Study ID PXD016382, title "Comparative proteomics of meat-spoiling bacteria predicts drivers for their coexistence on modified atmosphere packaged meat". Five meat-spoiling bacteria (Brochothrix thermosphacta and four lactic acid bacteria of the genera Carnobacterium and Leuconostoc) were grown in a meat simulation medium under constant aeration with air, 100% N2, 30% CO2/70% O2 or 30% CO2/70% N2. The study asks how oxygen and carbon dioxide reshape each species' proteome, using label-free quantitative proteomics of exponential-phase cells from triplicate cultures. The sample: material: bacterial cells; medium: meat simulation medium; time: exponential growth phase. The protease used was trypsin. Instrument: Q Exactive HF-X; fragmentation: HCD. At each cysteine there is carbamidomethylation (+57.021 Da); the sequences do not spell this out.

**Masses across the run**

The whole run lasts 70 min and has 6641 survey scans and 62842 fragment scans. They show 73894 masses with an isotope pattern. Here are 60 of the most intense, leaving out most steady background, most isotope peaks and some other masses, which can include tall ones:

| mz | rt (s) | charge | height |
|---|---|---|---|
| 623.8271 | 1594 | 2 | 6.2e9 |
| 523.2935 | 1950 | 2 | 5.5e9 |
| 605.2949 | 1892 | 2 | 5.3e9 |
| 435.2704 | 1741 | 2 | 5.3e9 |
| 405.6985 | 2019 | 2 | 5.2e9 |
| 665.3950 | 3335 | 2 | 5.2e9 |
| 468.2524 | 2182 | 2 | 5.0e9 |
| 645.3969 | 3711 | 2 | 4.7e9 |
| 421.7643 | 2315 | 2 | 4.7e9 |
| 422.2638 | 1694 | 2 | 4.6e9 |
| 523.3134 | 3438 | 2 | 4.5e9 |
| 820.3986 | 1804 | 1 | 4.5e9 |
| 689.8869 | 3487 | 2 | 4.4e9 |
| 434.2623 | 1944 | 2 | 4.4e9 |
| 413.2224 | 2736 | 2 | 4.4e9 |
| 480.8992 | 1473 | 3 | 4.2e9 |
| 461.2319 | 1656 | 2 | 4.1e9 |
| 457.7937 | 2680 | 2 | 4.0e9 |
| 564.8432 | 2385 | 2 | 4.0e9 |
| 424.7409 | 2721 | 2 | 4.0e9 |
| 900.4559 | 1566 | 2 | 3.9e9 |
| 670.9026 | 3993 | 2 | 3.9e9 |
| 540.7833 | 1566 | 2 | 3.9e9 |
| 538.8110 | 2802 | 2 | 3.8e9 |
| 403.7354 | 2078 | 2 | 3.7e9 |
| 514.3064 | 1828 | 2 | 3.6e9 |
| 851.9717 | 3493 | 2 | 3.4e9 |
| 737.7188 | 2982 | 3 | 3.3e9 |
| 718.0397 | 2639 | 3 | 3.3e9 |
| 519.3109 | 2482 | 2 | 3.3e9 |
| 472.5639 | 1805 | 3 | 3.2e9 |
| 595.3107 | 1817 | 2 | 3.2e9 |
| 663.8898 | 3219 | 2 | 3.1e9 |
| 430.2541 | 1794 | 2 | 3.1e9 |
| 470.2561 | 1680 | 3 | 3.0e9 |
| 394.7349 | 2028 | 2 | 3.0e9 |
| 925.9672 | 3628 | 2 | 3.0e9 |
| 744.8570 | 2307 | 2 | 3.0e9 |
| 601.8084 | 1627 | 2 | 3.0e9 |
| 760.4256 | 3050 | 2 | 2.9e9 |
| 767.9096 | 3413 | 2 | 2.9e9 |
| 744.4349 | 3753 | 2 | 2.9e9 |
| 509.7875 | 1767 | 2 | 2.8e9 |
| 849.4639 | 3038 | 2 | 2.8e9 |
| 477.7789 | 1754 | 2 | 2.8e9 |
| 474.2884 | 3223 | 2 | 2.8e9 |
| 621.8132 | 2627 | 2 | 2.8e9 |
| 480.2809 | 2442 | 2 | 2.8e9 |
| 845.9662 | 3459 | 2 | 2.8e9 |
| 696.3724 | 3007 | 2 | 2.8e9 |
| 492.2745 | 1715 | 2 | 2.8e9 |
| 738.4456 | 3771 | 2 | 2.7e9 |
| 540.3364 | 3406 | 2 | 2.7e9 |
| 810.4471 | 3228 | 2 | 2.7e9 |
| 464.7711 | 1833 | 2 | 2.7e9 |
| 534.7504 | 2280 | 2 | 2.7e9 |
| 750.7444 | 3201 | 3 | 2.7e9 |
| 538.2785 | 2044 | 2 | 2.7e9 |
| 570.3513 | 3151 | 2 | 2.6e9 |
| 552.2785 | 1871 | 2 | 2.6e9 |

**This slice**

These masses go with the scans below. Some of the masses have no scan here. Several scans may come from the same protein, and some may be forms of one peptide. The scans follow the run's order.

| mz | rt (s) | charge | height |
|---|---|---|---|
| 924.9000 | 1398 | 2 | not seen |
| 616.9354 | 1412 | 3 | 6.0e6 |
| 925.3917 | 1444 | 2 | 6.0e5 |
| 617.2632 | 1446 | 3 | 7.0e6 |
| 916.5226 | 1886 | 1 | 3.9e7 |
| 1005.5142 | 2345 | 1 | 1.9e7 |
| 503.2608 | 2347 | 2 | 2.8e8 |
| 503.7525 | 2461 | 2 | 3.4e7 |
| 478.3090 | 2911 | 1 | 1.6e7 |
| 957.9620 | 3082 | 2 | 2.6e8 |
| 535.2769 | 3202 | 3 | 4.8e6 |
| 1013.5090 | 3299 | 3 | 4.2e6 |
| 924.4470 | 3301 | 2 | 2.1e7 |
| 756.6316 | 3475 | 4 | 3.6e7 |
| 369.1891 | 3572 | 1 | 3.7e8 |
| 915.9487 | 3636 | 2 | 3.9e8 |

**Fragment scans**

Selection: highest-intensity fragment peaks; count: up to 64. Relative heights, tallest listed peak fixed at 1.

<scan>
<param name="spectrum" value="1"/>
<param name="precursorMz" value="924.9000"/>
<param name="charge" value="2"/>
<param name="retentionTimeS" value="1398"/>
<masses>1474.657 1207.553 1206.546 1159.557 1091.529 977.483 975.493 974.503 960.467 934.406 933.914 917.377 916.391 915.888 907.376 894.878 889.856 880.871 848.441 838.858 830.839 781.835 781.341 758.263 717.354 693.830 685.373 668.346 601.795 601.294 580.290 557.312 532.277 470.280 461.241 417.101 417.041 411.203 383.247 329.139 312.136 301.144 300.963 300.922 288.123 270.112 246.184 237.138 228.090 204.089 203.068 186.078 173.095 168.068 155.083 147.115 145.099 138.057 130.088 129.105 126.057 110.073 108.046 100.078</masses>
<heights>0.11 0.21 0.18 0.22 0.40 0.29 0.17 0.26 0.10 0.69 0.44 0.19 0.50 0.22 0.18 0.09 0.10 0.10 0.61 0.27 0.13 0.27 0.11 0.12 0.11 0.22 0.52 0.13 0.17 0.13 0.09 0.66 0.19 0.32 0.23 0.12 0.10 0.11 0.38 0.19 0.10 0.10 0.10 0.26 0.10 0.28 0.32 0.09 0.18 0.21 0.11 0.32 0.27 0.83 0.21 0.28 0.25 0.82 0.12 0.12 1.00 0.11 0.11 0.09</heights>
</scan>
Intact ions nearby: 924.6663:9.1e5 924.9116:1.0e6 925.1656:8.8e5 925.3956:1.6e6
Marked peaks: 110.07: H immonium, 129.11: y1-H2O, 130.09: y1-NH3, 145.10: a2, 147.12: y1, 155.08: b2-H2O, 173.10: b2, 246.18: y2, 270.11: b3-H2O, 288.12: b3, 312.14: internal SSH, 383.25: y3, 411.20: internal SSHV, 470.28: y4, 557.31: y5, 668.35: y6-NH3, 685.37: y6, 758.26: b8, 781.34: y14++, 838.86: y15++, 848.44: y7, 880.87: y16-NH3++, 915.89: precursor-H2O++, 916.39: precursor-NH3++, 960.47: y8-NH3, 977.48: y8, 1091.53: y9, 1206.55: y10, 1207.55: y10 isotope, 1474.66: y13
Candidate: ATDSD(-18.01)GNDNEYQSSHVK
Match probability: 70%
Other contenders: ATDS(-18.01)DGNDNEYQSSHVK (10%); ATDSDGND(-18.01)NEYQSSHVK (5%); another sequence or form (15%)
Protein: YopX protein domain-containing protein (RAK27_17645, A0AAW9KEC1)

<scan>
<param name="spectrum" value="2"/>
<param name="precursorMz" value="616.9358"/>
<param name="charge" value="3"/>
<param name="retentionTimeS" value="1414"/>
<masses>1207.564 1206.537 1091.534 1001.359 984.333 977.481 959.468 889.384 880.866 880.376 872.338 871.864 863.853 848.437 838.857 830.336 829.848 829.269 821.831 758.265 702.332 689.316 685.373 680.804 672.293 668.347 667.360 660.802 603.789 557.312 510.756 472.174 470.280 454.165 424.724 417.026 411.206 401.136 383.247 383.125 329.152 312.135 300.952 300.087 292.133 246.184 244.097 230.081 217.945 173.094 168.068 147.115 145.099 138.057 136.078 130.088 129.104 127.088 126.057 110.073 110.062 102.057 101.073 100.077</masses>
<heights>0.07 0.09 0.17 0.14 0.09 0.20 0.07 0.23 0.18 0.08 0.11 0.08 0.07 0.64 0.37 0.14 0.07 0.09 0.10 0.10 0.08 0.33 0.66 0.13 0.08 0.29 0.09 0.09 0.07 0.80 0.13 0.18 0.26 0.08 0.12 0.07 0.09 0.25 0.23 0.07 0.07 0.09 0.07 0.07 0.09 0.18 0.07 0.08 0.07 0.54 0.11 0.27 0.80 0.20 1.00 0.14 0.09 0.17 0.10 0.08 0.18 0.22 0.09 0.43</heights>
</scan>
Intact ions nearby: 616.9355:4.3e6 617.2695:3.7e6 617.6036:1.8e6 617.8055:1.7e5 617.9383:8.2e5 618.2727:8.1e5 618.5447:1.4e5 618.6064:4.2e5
Marked peaks: 101.07: Q immonium, 102.06: E immonium, 110.07: H immonium, 129.10: y1-H2O, 130.09: y1-NH3, 136.08: Y immonium, 145.10: a2, 147.12: y1, 173.09: b2, 230.08: internal ND, 244.10: internal NE, 246.18: y2, 292.13: internal YQ, 300.09: internal D(-18.01)SD, 312.14: internal SSH, 383.25: y3, 401.14: internal TD(-18.01)SD, 411.21: internal SSHV, 424.72: y7++, 454.17: b5-H2O, 470.28: y4, 472.17: b5, 557.31: y5, 603.79: y10++, 660.80: y11++, 667.36: y6-H2O, 668.35: y6-NH3, 680.80: y12-NH3++, 685.37: y6, 689.32: y12++, 758.27: b8, 829.85: y15-H2O++, 830.34: y15-NH3++, 838.86: y15++, 848.44: y7, 880.38: y16-H2O++, 880.87: y16-NH3++, 889.38: y16++, 959.47: y8-H2O, 977.48: y8, 984.33: b10-NH3, 1001.36: b10, 1091.53: y9
Candidate: ATD(-18.01)SDGNDNEYQSSHVK
Match probability: 35%
Other contenders: ATDSD(-18.01)GNDNEYQSSHVK (35%); ATDS(-18.01)DGNDNEYQSSHVK (15%)
Protein: YopX protein domain-containing protein (RAK27_17645, A0AAW9KEC1)

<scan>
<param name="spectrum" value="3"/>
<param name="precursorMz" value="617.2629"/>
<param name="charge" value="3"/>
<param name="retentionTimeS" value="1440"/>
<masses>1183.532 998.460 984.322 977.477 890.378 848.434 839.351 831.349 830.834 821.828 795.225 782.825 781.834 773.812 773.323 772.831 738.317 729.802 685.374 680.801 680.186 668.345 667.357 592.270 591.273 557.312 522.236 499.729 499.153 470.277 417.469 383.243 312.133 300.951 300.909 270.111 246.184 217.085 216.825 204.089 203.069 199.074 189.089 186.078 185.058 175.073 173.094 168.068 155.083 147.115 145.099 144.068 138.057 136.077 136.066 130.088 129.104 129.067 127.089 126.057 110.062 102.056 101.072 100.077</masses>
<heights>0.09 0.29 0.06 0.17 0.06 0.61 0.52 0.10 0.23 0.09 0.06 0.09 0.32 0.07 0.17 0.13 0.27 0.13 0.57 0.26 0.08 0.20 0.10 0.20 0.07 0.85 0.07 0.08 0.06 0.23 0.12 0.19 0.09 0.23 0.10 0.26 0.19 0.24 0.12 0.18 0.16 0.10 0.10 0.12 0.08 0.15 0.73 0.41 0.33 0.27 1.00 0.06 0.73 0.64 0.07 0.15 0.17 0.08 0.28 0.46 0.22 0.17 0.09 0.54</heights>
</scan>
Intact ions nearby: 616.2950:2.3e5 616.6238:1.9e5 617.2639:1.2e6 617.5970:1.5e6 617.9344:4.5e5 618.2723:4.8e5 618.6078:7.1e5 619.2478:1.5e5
Marked peaks: 101.07: Q immonium, 102.06: E immonium, 129.10: y1-H2O, 130.09: y1-NH3, 136.08: Y immonium, 145.10: a2, 147.12: y1, 155.08: b2-H2O, 173.09: b2, 175.07: internal SS, 185.06: internal DS-H2O, 189.09: internal TD-CO, 199.07: internal TD-H2O, 203.07: internal DS, 217.09: internal TD, 246.18: y2, 270.11: b3-H2O, 312.13: internal SSH, 383.24: y3, 470.28: y4, 557.31: y5, 667.36: y6-H2O, 668.35: y6-NH3, 680.80: y12++, 685.37: y6, 729.80: y13-NH3++, 738.32: y13++, 772.83: y14-H2O++, 773.32: y14-NH3++, 781.83: y14++, 830.83: y15-NH3++, 839.35: y15++, 848.43: y7, 977.48: y8, 984.32: b10-H2O
Candidate: ATDSDGN(-17.03)DNEYQSSHVK
Match probability: 35%
Other contenders: ATDSDGNDN(-17.03)EYQSSHVK (35%); another sequence or form (30%)
Protein: YopX protein domain-containing protein (RAK27_17645, A0AAW9KEC1), if the peptide is right

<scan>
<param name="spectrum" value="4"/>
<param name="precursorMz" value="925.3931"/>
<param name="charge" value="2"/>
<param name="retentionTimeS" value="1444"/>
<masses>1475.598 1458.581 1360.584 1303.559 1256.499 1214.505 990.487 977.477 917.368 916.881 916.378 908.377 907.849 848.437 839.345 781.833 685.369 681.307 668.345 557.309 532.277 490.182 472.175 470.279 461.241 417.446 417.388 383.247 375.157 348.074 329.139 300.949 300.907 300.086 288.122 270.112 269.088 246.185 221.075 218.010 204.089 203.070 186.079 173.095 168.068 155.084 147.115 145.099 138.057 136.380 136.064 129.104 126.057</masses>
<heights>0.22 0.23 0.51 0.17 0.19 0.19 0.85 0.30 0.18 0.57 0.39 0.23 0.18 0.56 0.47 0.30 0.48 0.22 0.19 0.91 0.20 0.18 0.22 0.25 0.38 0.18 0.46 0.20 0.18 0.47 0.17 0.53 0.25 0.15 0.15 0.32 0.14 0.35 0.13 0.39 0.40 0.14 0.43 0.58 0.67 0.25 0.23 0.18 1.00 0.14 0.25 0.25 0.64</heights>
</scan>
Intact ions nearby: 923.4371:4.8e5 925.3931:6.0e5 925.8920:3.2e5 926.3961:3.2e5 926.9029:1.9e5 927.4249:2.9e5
Marked peaks: 129.10: y1-H2O, 145.10: a2, 147.12: y1, 155.08: b2-H2O, 173.10: b2, 203.07: internal DS, 246.19: y2, 270.11: b3-H2O, 288.12: b3, 375.16: b4, 383.25: y3, 470.28: y4, 472.18: b5-H2O, 490.18: b5, 557.31: y5, 668.35: y6-NH3, 685.37: y6, 781.83: y14++, 839.35: y15++, 848.44: y7, 916.38: precursor-H2O++, 916.88: precursor-NH3++, 977.48: y8, 1303.56: y11, 1360.58: y12, 1458.58: y13-NH3, 1475.60: y13
Candidate: ATDSDGN(-17.03)DNEYQSSHVK
Match probability: 35%
Other contenders: ATDSDGNDN(-17.03)EYQSSHVK (35%); another sequence or form (30%)
Protein: YopX protein domain-containing protein (RAK27_17645, A0AAW9KEC1), if the peptide is right

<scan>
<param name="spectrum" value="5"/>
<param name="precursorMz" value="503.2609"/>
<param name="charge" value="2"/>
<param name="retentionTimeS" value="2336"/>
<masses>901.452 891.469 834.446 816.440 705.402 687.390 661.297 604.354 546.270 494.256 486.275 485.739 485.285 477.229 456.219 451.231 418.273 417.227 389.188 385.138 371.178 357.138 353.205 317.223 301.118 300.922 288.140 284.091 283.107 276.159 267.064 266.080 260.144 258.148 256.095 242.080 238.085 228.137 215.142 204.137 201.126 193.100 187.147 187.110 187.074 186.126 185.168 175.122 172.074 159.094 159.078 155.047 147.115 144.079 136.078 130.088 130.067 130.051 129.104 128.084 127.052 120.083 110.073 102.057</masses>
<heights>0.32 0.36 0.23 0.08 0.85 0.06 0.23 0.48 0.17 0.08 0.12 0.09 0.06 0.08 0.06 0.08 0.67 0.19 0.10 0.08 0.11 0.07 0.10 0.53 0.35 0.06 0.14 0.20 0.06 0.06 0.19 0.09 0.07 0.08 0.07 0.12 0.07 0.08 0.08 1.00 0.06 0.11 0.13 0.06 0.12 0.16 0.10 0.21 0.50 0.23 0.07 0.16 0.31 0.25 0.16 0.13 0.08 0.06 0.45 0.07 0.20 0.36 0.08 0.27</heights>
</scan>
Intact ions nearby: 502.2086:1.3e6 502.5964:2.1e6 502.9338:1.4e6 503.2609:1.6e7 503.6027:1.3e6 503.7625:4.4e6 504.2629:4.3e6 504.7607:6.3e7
Marked peaks: 102.06: E immonium, 129.10: y1-H2O, 130.09: y1-NH3, 144.08: a2, 147.12: y1, 155.05: b2-NH3, 159.08: internal GE-CO, 159.09: W immonium, 172.07: b2, 186.13: y2-H2O, 187.07: internal GE, 187.11: y2-NH3, 187.15: internal TI-CO, 201.13: y4-NH3++, 204.14: y2, 215.14: internal TI, 260.14: internal TW-CO, 283.11: b3-H2O, 284.09: b3-NH3, 288.14: internal TW, 301.12: b3, 317.22: y3, 353.21: y6++, 371.18: internal TWT-H2O, 385.14: b4-NH3, 389.19: internal TWT, 418.27: y4, 494.26: precursor-H2O++, 604.35: y5, 687.39: y6-H2O, 705.40: y6, 816.44: y7-H2O, 834.45: y7, 891.47: y8
Candidate: NGETWTIGK
Match probability: 99%
Other contenders: nothing close
Protein: YopX protein domain-containing protein (RAK27_17645, A0AAW9KEC1)

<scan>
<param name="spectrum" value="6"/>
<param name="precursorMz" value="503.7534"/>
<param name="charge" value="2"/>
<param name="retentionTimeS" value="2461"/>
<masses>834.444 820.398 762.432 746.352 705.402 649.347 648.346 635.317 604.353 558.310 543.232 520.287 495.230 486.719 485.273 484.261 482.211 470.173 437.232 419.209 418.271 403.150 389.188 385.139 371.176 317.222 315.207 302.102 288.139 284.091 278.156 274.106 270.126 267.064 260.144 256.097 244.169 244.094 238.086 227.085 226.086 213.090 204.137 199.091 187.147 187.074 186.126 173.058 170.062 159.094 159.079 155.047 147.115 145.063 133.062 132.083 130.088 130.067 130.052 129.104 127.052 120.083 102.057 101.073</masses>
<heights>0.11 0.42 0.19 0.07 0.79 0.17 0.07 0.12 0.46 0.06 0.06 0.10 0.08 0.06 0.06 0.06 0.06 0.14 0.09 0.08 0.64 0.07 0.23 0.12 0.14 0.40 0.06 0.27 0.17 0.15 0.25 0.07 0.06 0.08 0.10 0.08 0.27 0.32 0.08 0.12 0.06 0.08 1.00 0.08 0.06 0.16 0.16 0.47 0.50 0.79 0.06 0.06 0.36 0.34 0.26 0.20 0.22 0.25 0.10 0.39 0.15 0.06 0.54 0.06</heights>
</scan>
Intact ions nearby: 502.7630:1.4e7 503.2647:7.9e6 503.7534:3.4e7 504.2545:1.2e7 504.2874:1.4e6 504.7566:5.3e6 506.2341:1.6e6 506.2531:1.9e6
Relative to scan 5, this peptide measures about 0.99 Da heavier. Shared peaks include that scan's y1, y2, y3, y4, y5, y6 and y7. Moved by the same mass: that scan's b2 to 173.06, b3 to 302.10.
Marked peaks: 102.06: E immonium, 129.10: y1-H2O, 130.09: y1-NH3, 145.06: a2, 147.12: y1, 155.05: b2-H2O, 159.08: internal GE-CO, 159.09: W immonium, 173.06: b2, 186.13: y2-H2O, 187.07: internal GE, 204.14: y2, 260.14: internal TW-CO, 270.13: internal TW-H2O, 274.11: a3, 284.09: b3-H2O, 288.14: internal TW, 302.10: b3, 317.22: y3, 371.18: internal TWT-H2O, 385.14: b4-H2O, 389.19: internal TWT, 403.15: b4, 418.27: y4, 437.23: y8-H2O++, 604.35: y5, 705.40: y6, 834.44: y7
Candidate: N(+0.98)GETWTIGK
Match probability: 99%
Other contenders: nothing close
Protein: YopX protein domain-containing protein (RAK27_17645, A0AAW9KEC1)

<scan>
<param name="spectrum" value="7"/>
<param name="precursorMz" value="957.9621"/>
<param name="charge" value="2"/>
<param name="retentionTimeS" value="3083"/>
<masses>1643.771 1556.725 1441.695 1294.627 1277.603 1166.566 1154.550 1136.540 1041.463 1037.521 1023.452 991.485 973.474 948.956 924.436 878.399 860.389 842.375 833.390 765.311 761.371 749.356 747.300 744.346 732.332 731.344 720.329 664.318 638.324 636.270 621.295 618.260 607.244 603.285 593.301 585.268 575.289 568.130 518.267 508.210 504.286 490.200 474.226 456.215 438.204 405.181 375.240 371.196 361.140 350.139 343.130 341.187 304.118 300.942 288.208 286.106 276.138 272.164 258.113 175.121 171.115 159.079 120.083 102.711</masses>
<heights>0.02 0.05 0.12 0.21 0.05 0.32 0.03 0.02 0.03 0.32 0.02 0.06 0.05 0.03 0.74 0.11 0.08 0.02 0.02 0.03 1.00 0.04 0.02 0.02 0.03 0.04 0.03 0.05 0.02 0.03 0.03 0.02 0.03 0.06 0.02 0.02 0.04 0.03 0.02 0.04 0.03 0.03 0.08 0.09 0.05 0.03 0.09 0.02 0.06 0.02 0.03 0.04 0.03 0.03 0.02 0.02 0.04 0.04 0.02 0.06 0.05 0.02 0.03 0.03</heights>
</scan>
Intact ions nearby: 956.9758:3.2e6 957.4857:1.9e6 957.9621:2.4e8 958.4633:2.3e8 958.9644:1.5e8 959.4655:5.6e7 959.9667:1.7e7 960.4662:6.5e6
Marked peaks: 120.08: F immonium, 159.08: internal GT, 171.12: b2, 175.12: y1, 258.11: internal QE, 272.16: b3, 276.14: internal FQ, 286.11: internal TSD-H2O, 288.21: y2, 304.12: internal TSD, 341.19: b4-H2O, 350.14: internal SDF, 361.14: internal GTSD, 371.20: internal QEI, 375.24: y3, 405.18: internal FQE, 456.22: b5-H2O, 474.23: b5, 490.20: internal CESL, 504.29: y4, 518.27: internal FQEI, 593.30: a6, 603.29: b6-H2O, 621.30: b6, 664.32: y5, 731.34: b7-H2O, 732.33: b7-NH3, 744.35: y6-NH3, 749.36: b7, 761.37: y6, 860.39: b8-H2O, 878.40: b8, 924.44: y7, 948.96: precursor-H2O++, 973.47: b9-H2O, 991.49: b9, 1037.52: y8, 1136.54: b10-H2O, 1154.55: b10, 1166.57: y9, 1277.60: y10-NH3, 1294.63: y10, 1441.70: y11, 1556.73: y12, 1643.77: y13
Candidate: IGTSDFQEIYPCESLR
Match probability: 99%
Other contenders: nothing close
Protein: YopX protein domain-containing protein (RAK27_17645, A0AAW9KEC1)

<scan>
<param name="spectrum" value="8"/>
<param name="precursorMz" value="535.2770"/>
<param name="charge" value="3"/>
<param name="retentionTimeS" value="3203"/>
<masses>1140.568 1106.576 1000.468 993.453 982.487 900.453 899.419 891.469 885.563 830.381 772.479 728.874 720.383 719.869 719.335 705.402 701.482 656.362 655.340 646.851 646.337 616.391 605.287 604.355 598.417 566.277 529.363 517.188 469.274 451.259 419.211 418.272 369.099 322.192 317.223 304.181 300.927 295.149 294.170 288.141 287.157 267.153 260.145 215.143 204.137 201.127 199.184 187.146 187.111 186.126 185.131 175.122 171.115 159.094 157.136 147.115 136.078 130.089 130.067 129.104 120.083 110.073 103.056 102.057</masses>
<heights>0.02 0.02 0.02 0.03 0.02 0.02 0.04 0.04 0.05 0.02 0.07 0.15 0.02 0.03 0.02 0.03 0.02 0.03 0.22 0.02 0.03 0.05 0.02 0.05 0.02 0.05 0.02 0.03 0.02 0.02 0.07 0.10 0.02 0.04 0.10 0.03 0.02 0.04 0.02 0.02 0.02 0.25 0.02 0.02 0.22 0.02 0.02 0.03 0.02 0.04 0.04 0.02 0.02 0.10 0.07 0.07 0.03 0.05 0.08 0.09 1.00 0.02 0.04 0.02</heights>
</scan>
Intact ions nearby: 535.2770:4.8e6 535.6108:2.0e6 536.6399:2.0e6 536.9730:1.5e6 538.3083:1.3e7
Relative to scan 6, this peptide measures about 597.32 Da heavier. Shared peaks include scan 6's y1, y2, y3, y4, y5 and y6. Shifted by that mass: that scan's b3 to 899.42 (b7 here), b4 to 1000.47 (b8 here).
Marked peaks: 102.06: E immonium, 120.08: F immonium, 129.10: y1-H2O, 130.09: y1-NH3, 147.12: y1, 159.09: W immonium, 171.12: internal IG, 186.13: y2-H2O, 187.11: y2-NH3, 187.15: internal TI-CO, 201.13: y4-NH3++, 204.14: y2, 215.14: internal TI, 260.15: internal TW-CO, 267.15: a2, 288.14: internal TW, 294.17: y5-NH3++, 295.15: b2, 304.18: internal FR, 317.22: y3, 418.27: y4, 419.21: internal FRN(+0.98), 566.28: internal FFRN(+0.98), 604.36: y5, 646.34: y11-H2O++, 655.34: y11++, 705.40: y6, 719.87: y12-H2O++, 728.87: y12++, 891.47: y8, 899.42: b7, 1000.47: b8
Candidate: FFFRN(+0.98)GETWTIGK
Match probability: 98%
Other contenders: nothing close
Protein: YopX protein domain-containing protein (RAK27_17645, A0AAW9KEC1)

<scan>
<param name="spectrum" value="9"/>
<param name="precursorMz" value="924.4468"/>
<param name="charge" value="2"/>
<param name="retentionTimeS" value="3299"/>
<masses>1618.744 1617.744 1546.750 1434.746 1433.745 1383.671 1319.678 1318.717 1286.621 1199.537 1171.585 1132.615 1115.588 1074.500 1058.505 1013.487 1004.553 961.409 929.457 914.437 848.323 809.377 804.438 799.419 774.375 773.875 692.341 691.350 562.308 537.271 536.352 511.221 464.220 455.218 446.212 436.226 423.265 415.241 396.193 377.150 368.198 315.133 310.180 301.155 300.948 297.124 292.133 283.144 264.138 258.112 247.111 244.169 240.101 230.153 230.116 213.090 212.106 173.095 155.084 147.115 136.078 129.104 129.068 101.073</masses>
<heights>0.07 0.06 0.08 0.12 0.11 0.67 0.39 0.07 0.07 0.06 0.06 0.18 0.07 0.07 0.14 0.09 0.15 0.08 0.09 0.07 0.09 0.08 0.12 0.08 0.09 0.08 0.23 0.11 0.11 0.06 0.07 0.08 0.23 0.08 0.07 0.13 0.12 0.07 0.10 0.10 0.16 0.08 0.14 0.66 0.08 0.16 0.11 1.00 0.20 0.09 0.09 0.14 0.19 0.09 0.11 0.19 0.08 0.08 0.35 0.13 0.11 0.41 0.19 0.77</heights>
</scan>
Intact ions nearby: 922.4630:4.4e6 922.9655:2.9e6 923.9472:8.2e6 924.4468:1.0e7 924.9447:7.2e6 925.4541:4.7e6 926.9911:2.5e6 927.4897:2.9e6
Marked peaks: 101.07: Q immonium, 129.10: y1-H2O, 136.08: Y immonium, 147.12: y1, 155.08: b2-H2O, 173.10: b2, 212.11: internal TQ-H2O, 213.09: internal PD, 230.12: internal TQ, 264.14: internal QY-CO, 283.14: b3-H2O, 292.13: internal QY, 301.16: b3, 310.18: y2, 423.27: y3, 436.23: a4, 446.21: b4-H2O, 455.22: internal PDIE, 464.22: b4, 536.35: y4, 692.34: y11++, 773.88: y12++, 774.38: y12++ isotope, 929.46: y7, 1058.51: y8, 1171.59: y9, 1286.62: y10, 1319.68: y11-CH4SO, 1383.67: y11, 1546.75: y12
Candidate: ATQYPDIEM(+15.99)MDILYK at M+1
Match probability: 55%
Other contenders: ATQYPDIEMM(+15.99)DILYK at M+1 (45%)
Protein: YopX protein domain-containing protein (RAK27_17645, A0AAW9KEC1)

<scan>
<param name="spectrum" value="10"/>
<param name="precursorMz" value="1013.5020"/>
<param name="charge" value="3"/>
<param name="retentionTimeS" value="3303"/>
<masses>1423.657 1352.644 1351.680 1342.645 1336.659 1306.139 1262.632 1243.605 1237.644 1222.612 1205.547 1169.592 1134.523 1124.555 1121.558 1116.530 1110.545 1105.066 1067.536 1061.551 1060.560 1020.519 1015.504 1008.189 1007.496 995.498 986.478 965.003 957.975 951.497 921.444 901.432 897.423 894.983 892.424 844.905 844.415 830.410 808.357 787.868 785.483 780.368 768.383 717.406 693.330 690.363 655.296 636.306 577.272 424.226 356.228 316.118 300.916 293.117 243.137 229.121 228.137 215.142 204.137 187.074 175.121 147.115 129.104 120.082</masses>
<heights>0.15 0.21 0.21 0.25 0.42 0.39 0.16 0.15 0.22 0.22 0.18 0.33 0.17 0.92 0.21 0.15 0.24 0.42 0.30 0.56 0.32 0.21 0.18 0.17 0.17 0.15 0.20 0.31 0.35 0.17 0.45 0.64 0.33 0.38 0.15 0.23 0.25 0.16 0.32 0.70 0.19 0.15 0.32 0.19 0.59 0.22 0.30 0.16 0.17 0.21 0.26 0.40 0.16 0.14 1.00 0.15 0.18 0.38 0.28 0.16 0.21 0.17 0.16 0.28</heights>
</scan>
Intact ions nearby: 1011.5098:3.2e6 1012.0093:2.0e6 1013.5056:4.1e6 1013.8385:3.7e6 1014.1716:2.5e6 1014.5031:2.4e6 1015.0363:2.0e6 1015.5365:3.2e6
Marked peaks: 120.08: F immonium, 175.12: y1, 215.14: a2, 228.14: internal LGG, 243.14: b2, 316.12: internal EAD, 356.23: b3, 655.30: y5, 768.38: y6, 787.87: b14++, 844.42: b15++, 892.42: b16-H2O++, 897.42: y7, 901.43: b16++, 957.98: b17++, 986.48: b18++, 1007.50: b9, 1060.56: y10-CH4SO, 1067.54: y9, 1124.56: y10, 1237.64: y11, 1243.61: b11, 1351.68: y12
Candidate: IEIAQEADHVHTDDINLGGLELGM(+15.99)FER
Match probability: 90%
Other contenders: nothing close
Protein: YopX protein domain-containing protein (RAK27_17645, A0AAW9KEC1)

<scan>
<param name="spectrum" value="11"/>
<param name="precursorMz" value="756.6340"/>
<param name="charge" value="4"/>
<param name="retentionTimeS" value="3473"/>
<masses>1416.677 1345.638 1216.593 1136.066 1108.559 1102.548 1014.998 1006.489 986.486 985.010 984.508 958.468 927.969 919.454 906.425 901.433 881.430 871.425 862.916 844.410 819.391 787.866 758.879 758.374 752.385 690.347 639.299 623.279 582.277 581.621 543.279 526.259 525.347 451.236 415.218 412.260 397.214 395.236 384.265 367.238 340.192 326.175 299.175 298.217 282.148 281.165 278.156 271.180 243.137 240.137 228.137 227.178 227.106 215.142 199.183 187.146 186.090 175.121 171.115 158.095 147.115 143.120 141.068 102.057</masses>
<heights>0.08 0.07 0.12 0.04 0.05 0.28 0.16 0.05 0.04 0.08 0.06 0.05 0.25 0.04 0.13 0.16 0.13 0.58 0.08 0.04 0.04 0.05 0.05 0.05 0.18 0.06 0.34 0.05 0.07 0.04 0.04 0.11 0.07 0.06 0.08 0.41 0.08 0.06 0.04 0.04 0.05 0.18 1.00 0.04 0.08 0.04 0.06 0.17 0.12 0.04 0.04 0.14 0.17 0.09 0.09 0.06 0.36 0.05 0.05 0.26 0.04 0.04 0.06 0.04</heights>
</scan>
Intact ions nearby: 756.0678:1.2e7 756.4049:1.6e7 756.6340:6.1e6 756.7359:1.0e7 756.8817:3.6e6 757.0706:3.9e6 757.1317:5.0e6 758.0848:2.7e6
Marked peaks: 102.06: E immonium, 158.10: y1-NH3, 175.12: y1, 215.14: a2, 228.14: internal LGG, 243.14: b2, 451.24: y3, 582.28: y4, 639.30: y5, 752.39: y6, 787.87: b14++, 844.41: b15++, 881.43: y7, 901.43: b16++, 986.49: b18++, 1006.49: b19-NH3++, 1015.00: b19++, 1108.56: y10, 1136.07: b21++
Candidate: IEIAQEADHVHTDDINLGGLELGMFER at M+1
Match probability: 99%
Other contenders: nothing close
Protein: YopX protein domain-containing protein (RAK27_17645, A0AAW9KEC1)

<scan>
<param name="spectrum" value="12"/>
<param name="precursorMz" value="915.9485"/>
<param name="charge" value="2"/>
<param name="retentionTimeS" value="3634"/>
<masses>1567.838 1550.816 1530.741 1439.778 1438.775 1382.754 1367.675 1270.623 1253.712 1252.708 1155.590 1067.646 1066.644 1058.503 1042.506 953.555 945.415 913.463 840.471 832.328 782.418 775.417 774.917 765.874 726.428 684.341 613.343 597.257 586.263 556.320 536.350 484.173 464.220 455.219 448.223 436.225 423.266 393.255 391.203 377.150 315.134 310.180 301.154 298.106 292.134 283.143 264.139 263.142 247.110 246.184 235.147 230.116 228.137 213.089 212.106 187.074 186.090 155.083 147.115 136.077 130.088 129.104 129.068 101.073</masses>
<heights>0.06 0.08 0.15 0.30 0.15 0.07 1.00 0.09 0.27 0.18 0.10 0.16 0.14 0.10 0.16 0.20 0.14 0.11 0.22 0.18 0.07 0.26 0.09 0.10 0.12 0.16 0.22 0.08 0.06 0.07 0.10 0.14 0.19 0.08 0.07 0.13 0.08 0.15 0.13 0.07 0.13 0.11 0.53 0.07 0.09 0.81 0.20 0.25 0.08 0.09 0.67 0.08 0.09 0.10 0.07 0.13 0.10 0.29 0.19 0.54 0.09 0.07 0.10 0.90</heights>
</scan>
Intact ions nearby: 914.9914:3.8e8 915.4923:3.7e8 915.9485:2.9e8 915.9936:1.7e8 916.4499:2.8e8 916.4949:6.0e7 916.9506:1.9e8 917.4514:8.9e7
Marked peaks: 101.07: Q immonium, 129.10: y1-H2O, 130.09: y1-NH3, 136.08: Y immonium, 147.12: y1, 155.08: b2-H2O, 212.11: internal TQ-H2O, 213.09: internal PD, 230.12: internal TQ, 264.14: internal QY-CO, 283.14: b3-H2O, 292.13: internal QY, 301.15: b3, 310.18: y2, 423.27: y3, 436.23: a4, 455.22: internal PDIE, 464.22: b4, 536.35: y4, 586.26: internal PDIEM, 684.34: y11++, 765.87: y12++, 782.42: y6, 913.46: y7, 1042.51: y8, 1155.59: y9, 1270.62: y10, 1367.68: y11, 1530.74: y12
Candidate: ATQYPDIEMMDILYK
Match probability: 99%
Other contenders: nothing close
Protein: YopX protein domain-containing protein (RAK27_17645, A0AAW9KEC1)
Likely interfering peptide: YVQGEGELLNLGYFVK, 2+, precursor 914.98. Ions: 246.18: y2, 263.14: b2, 391.20: b3, 393.26: y3, 448.22: b4, 556.32: y4, 613.34: y5, 726.43: y6, 840.47: y7, 953.56: y8, 1066.64: y9, 1252.71: y11, 1438.78: y13

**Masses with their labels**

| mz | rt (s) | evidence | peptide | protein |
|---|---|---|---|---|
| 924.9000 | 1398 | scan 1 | ATDSD(-18.01)GNDNEYQSSHVK (site uncertain) | YopX protein domain-containing protein (A0AAW9KEC1) |
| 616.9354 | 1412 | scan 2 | ATD(-18.01)SDGNDNEYQSSHVK (site uncertain) | YopX protein domain-containing protein (A0AAW9KEC1) |
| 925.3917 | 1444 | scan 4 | ATDSDGN(-17.03)DNEYQSSHVK (only a guess) | YopX protein domain-containing protein (A0AAW9KEC1), if the peptide is right |
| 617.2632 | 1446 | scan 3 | ATDSDGN(-17.03)DNEYQSSHVK (only a guess) | YopX protein domain-containing protein (A0AAW9KEC1), if the peptide is right |
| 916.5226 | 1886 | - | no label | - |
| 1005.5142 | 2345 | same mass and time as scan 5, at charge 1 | NGETWTIGK | YopX protein domain-containing protein (A0AAW9KEC1) |
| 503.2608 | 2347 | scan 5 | NGETWTIGK | YopX protein domain-containing protein (A0AAW9KEC1) |
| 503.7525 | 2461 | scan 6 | N(+0.98)GETWTIGK | YopX protein domain-containing protein (A0AAW9KEC1) |
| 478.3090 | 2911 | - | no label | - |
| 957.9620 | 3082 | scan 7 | IGTSDFQEIYPCESLR | YopX protein domain-containing protein (A0AAW9KEC1) |
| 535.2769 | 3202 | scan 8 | FFFRN(+0.98)GETWTIGK | YopX protein domain-containing protein (A0AAW9KEC1) |
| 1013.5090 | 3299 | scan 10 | IEIAQEADHVHTDDINLGGLELGM(+15.99)FER | YopX protein domain-containing protein (A0AAW9KEC1) |
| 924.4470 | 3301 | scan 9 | ATQYPDIEM(+15.99)MDILYK at M+1 (site uncertain) | YopX protein domain-containing protein (A0AAW9KEC1) |
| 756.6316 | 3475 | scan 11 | IEIAQEADHVHTDDINLGGLELGMFER at M+1 | YopX protein domain-containing protein (A0AAW9KEC1) |
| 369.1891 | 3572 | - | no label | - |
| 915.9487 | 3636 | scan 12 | ATQYPDIEMMDILYK | YopX protein domain-containing protein (A0AAW9KEC1) |

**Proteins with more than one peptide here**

- Scans 1, 2, 5, 6, 7, 8, 9, 10, 11 and 12: 6 peptides of YopX protein domain-containing protein (RAK27_17645, A0AAW9KEC1). These scans cover residues 10-22, 40-97 and 119-135 of its 157 residues. Scans 3 and 4 may belong here too.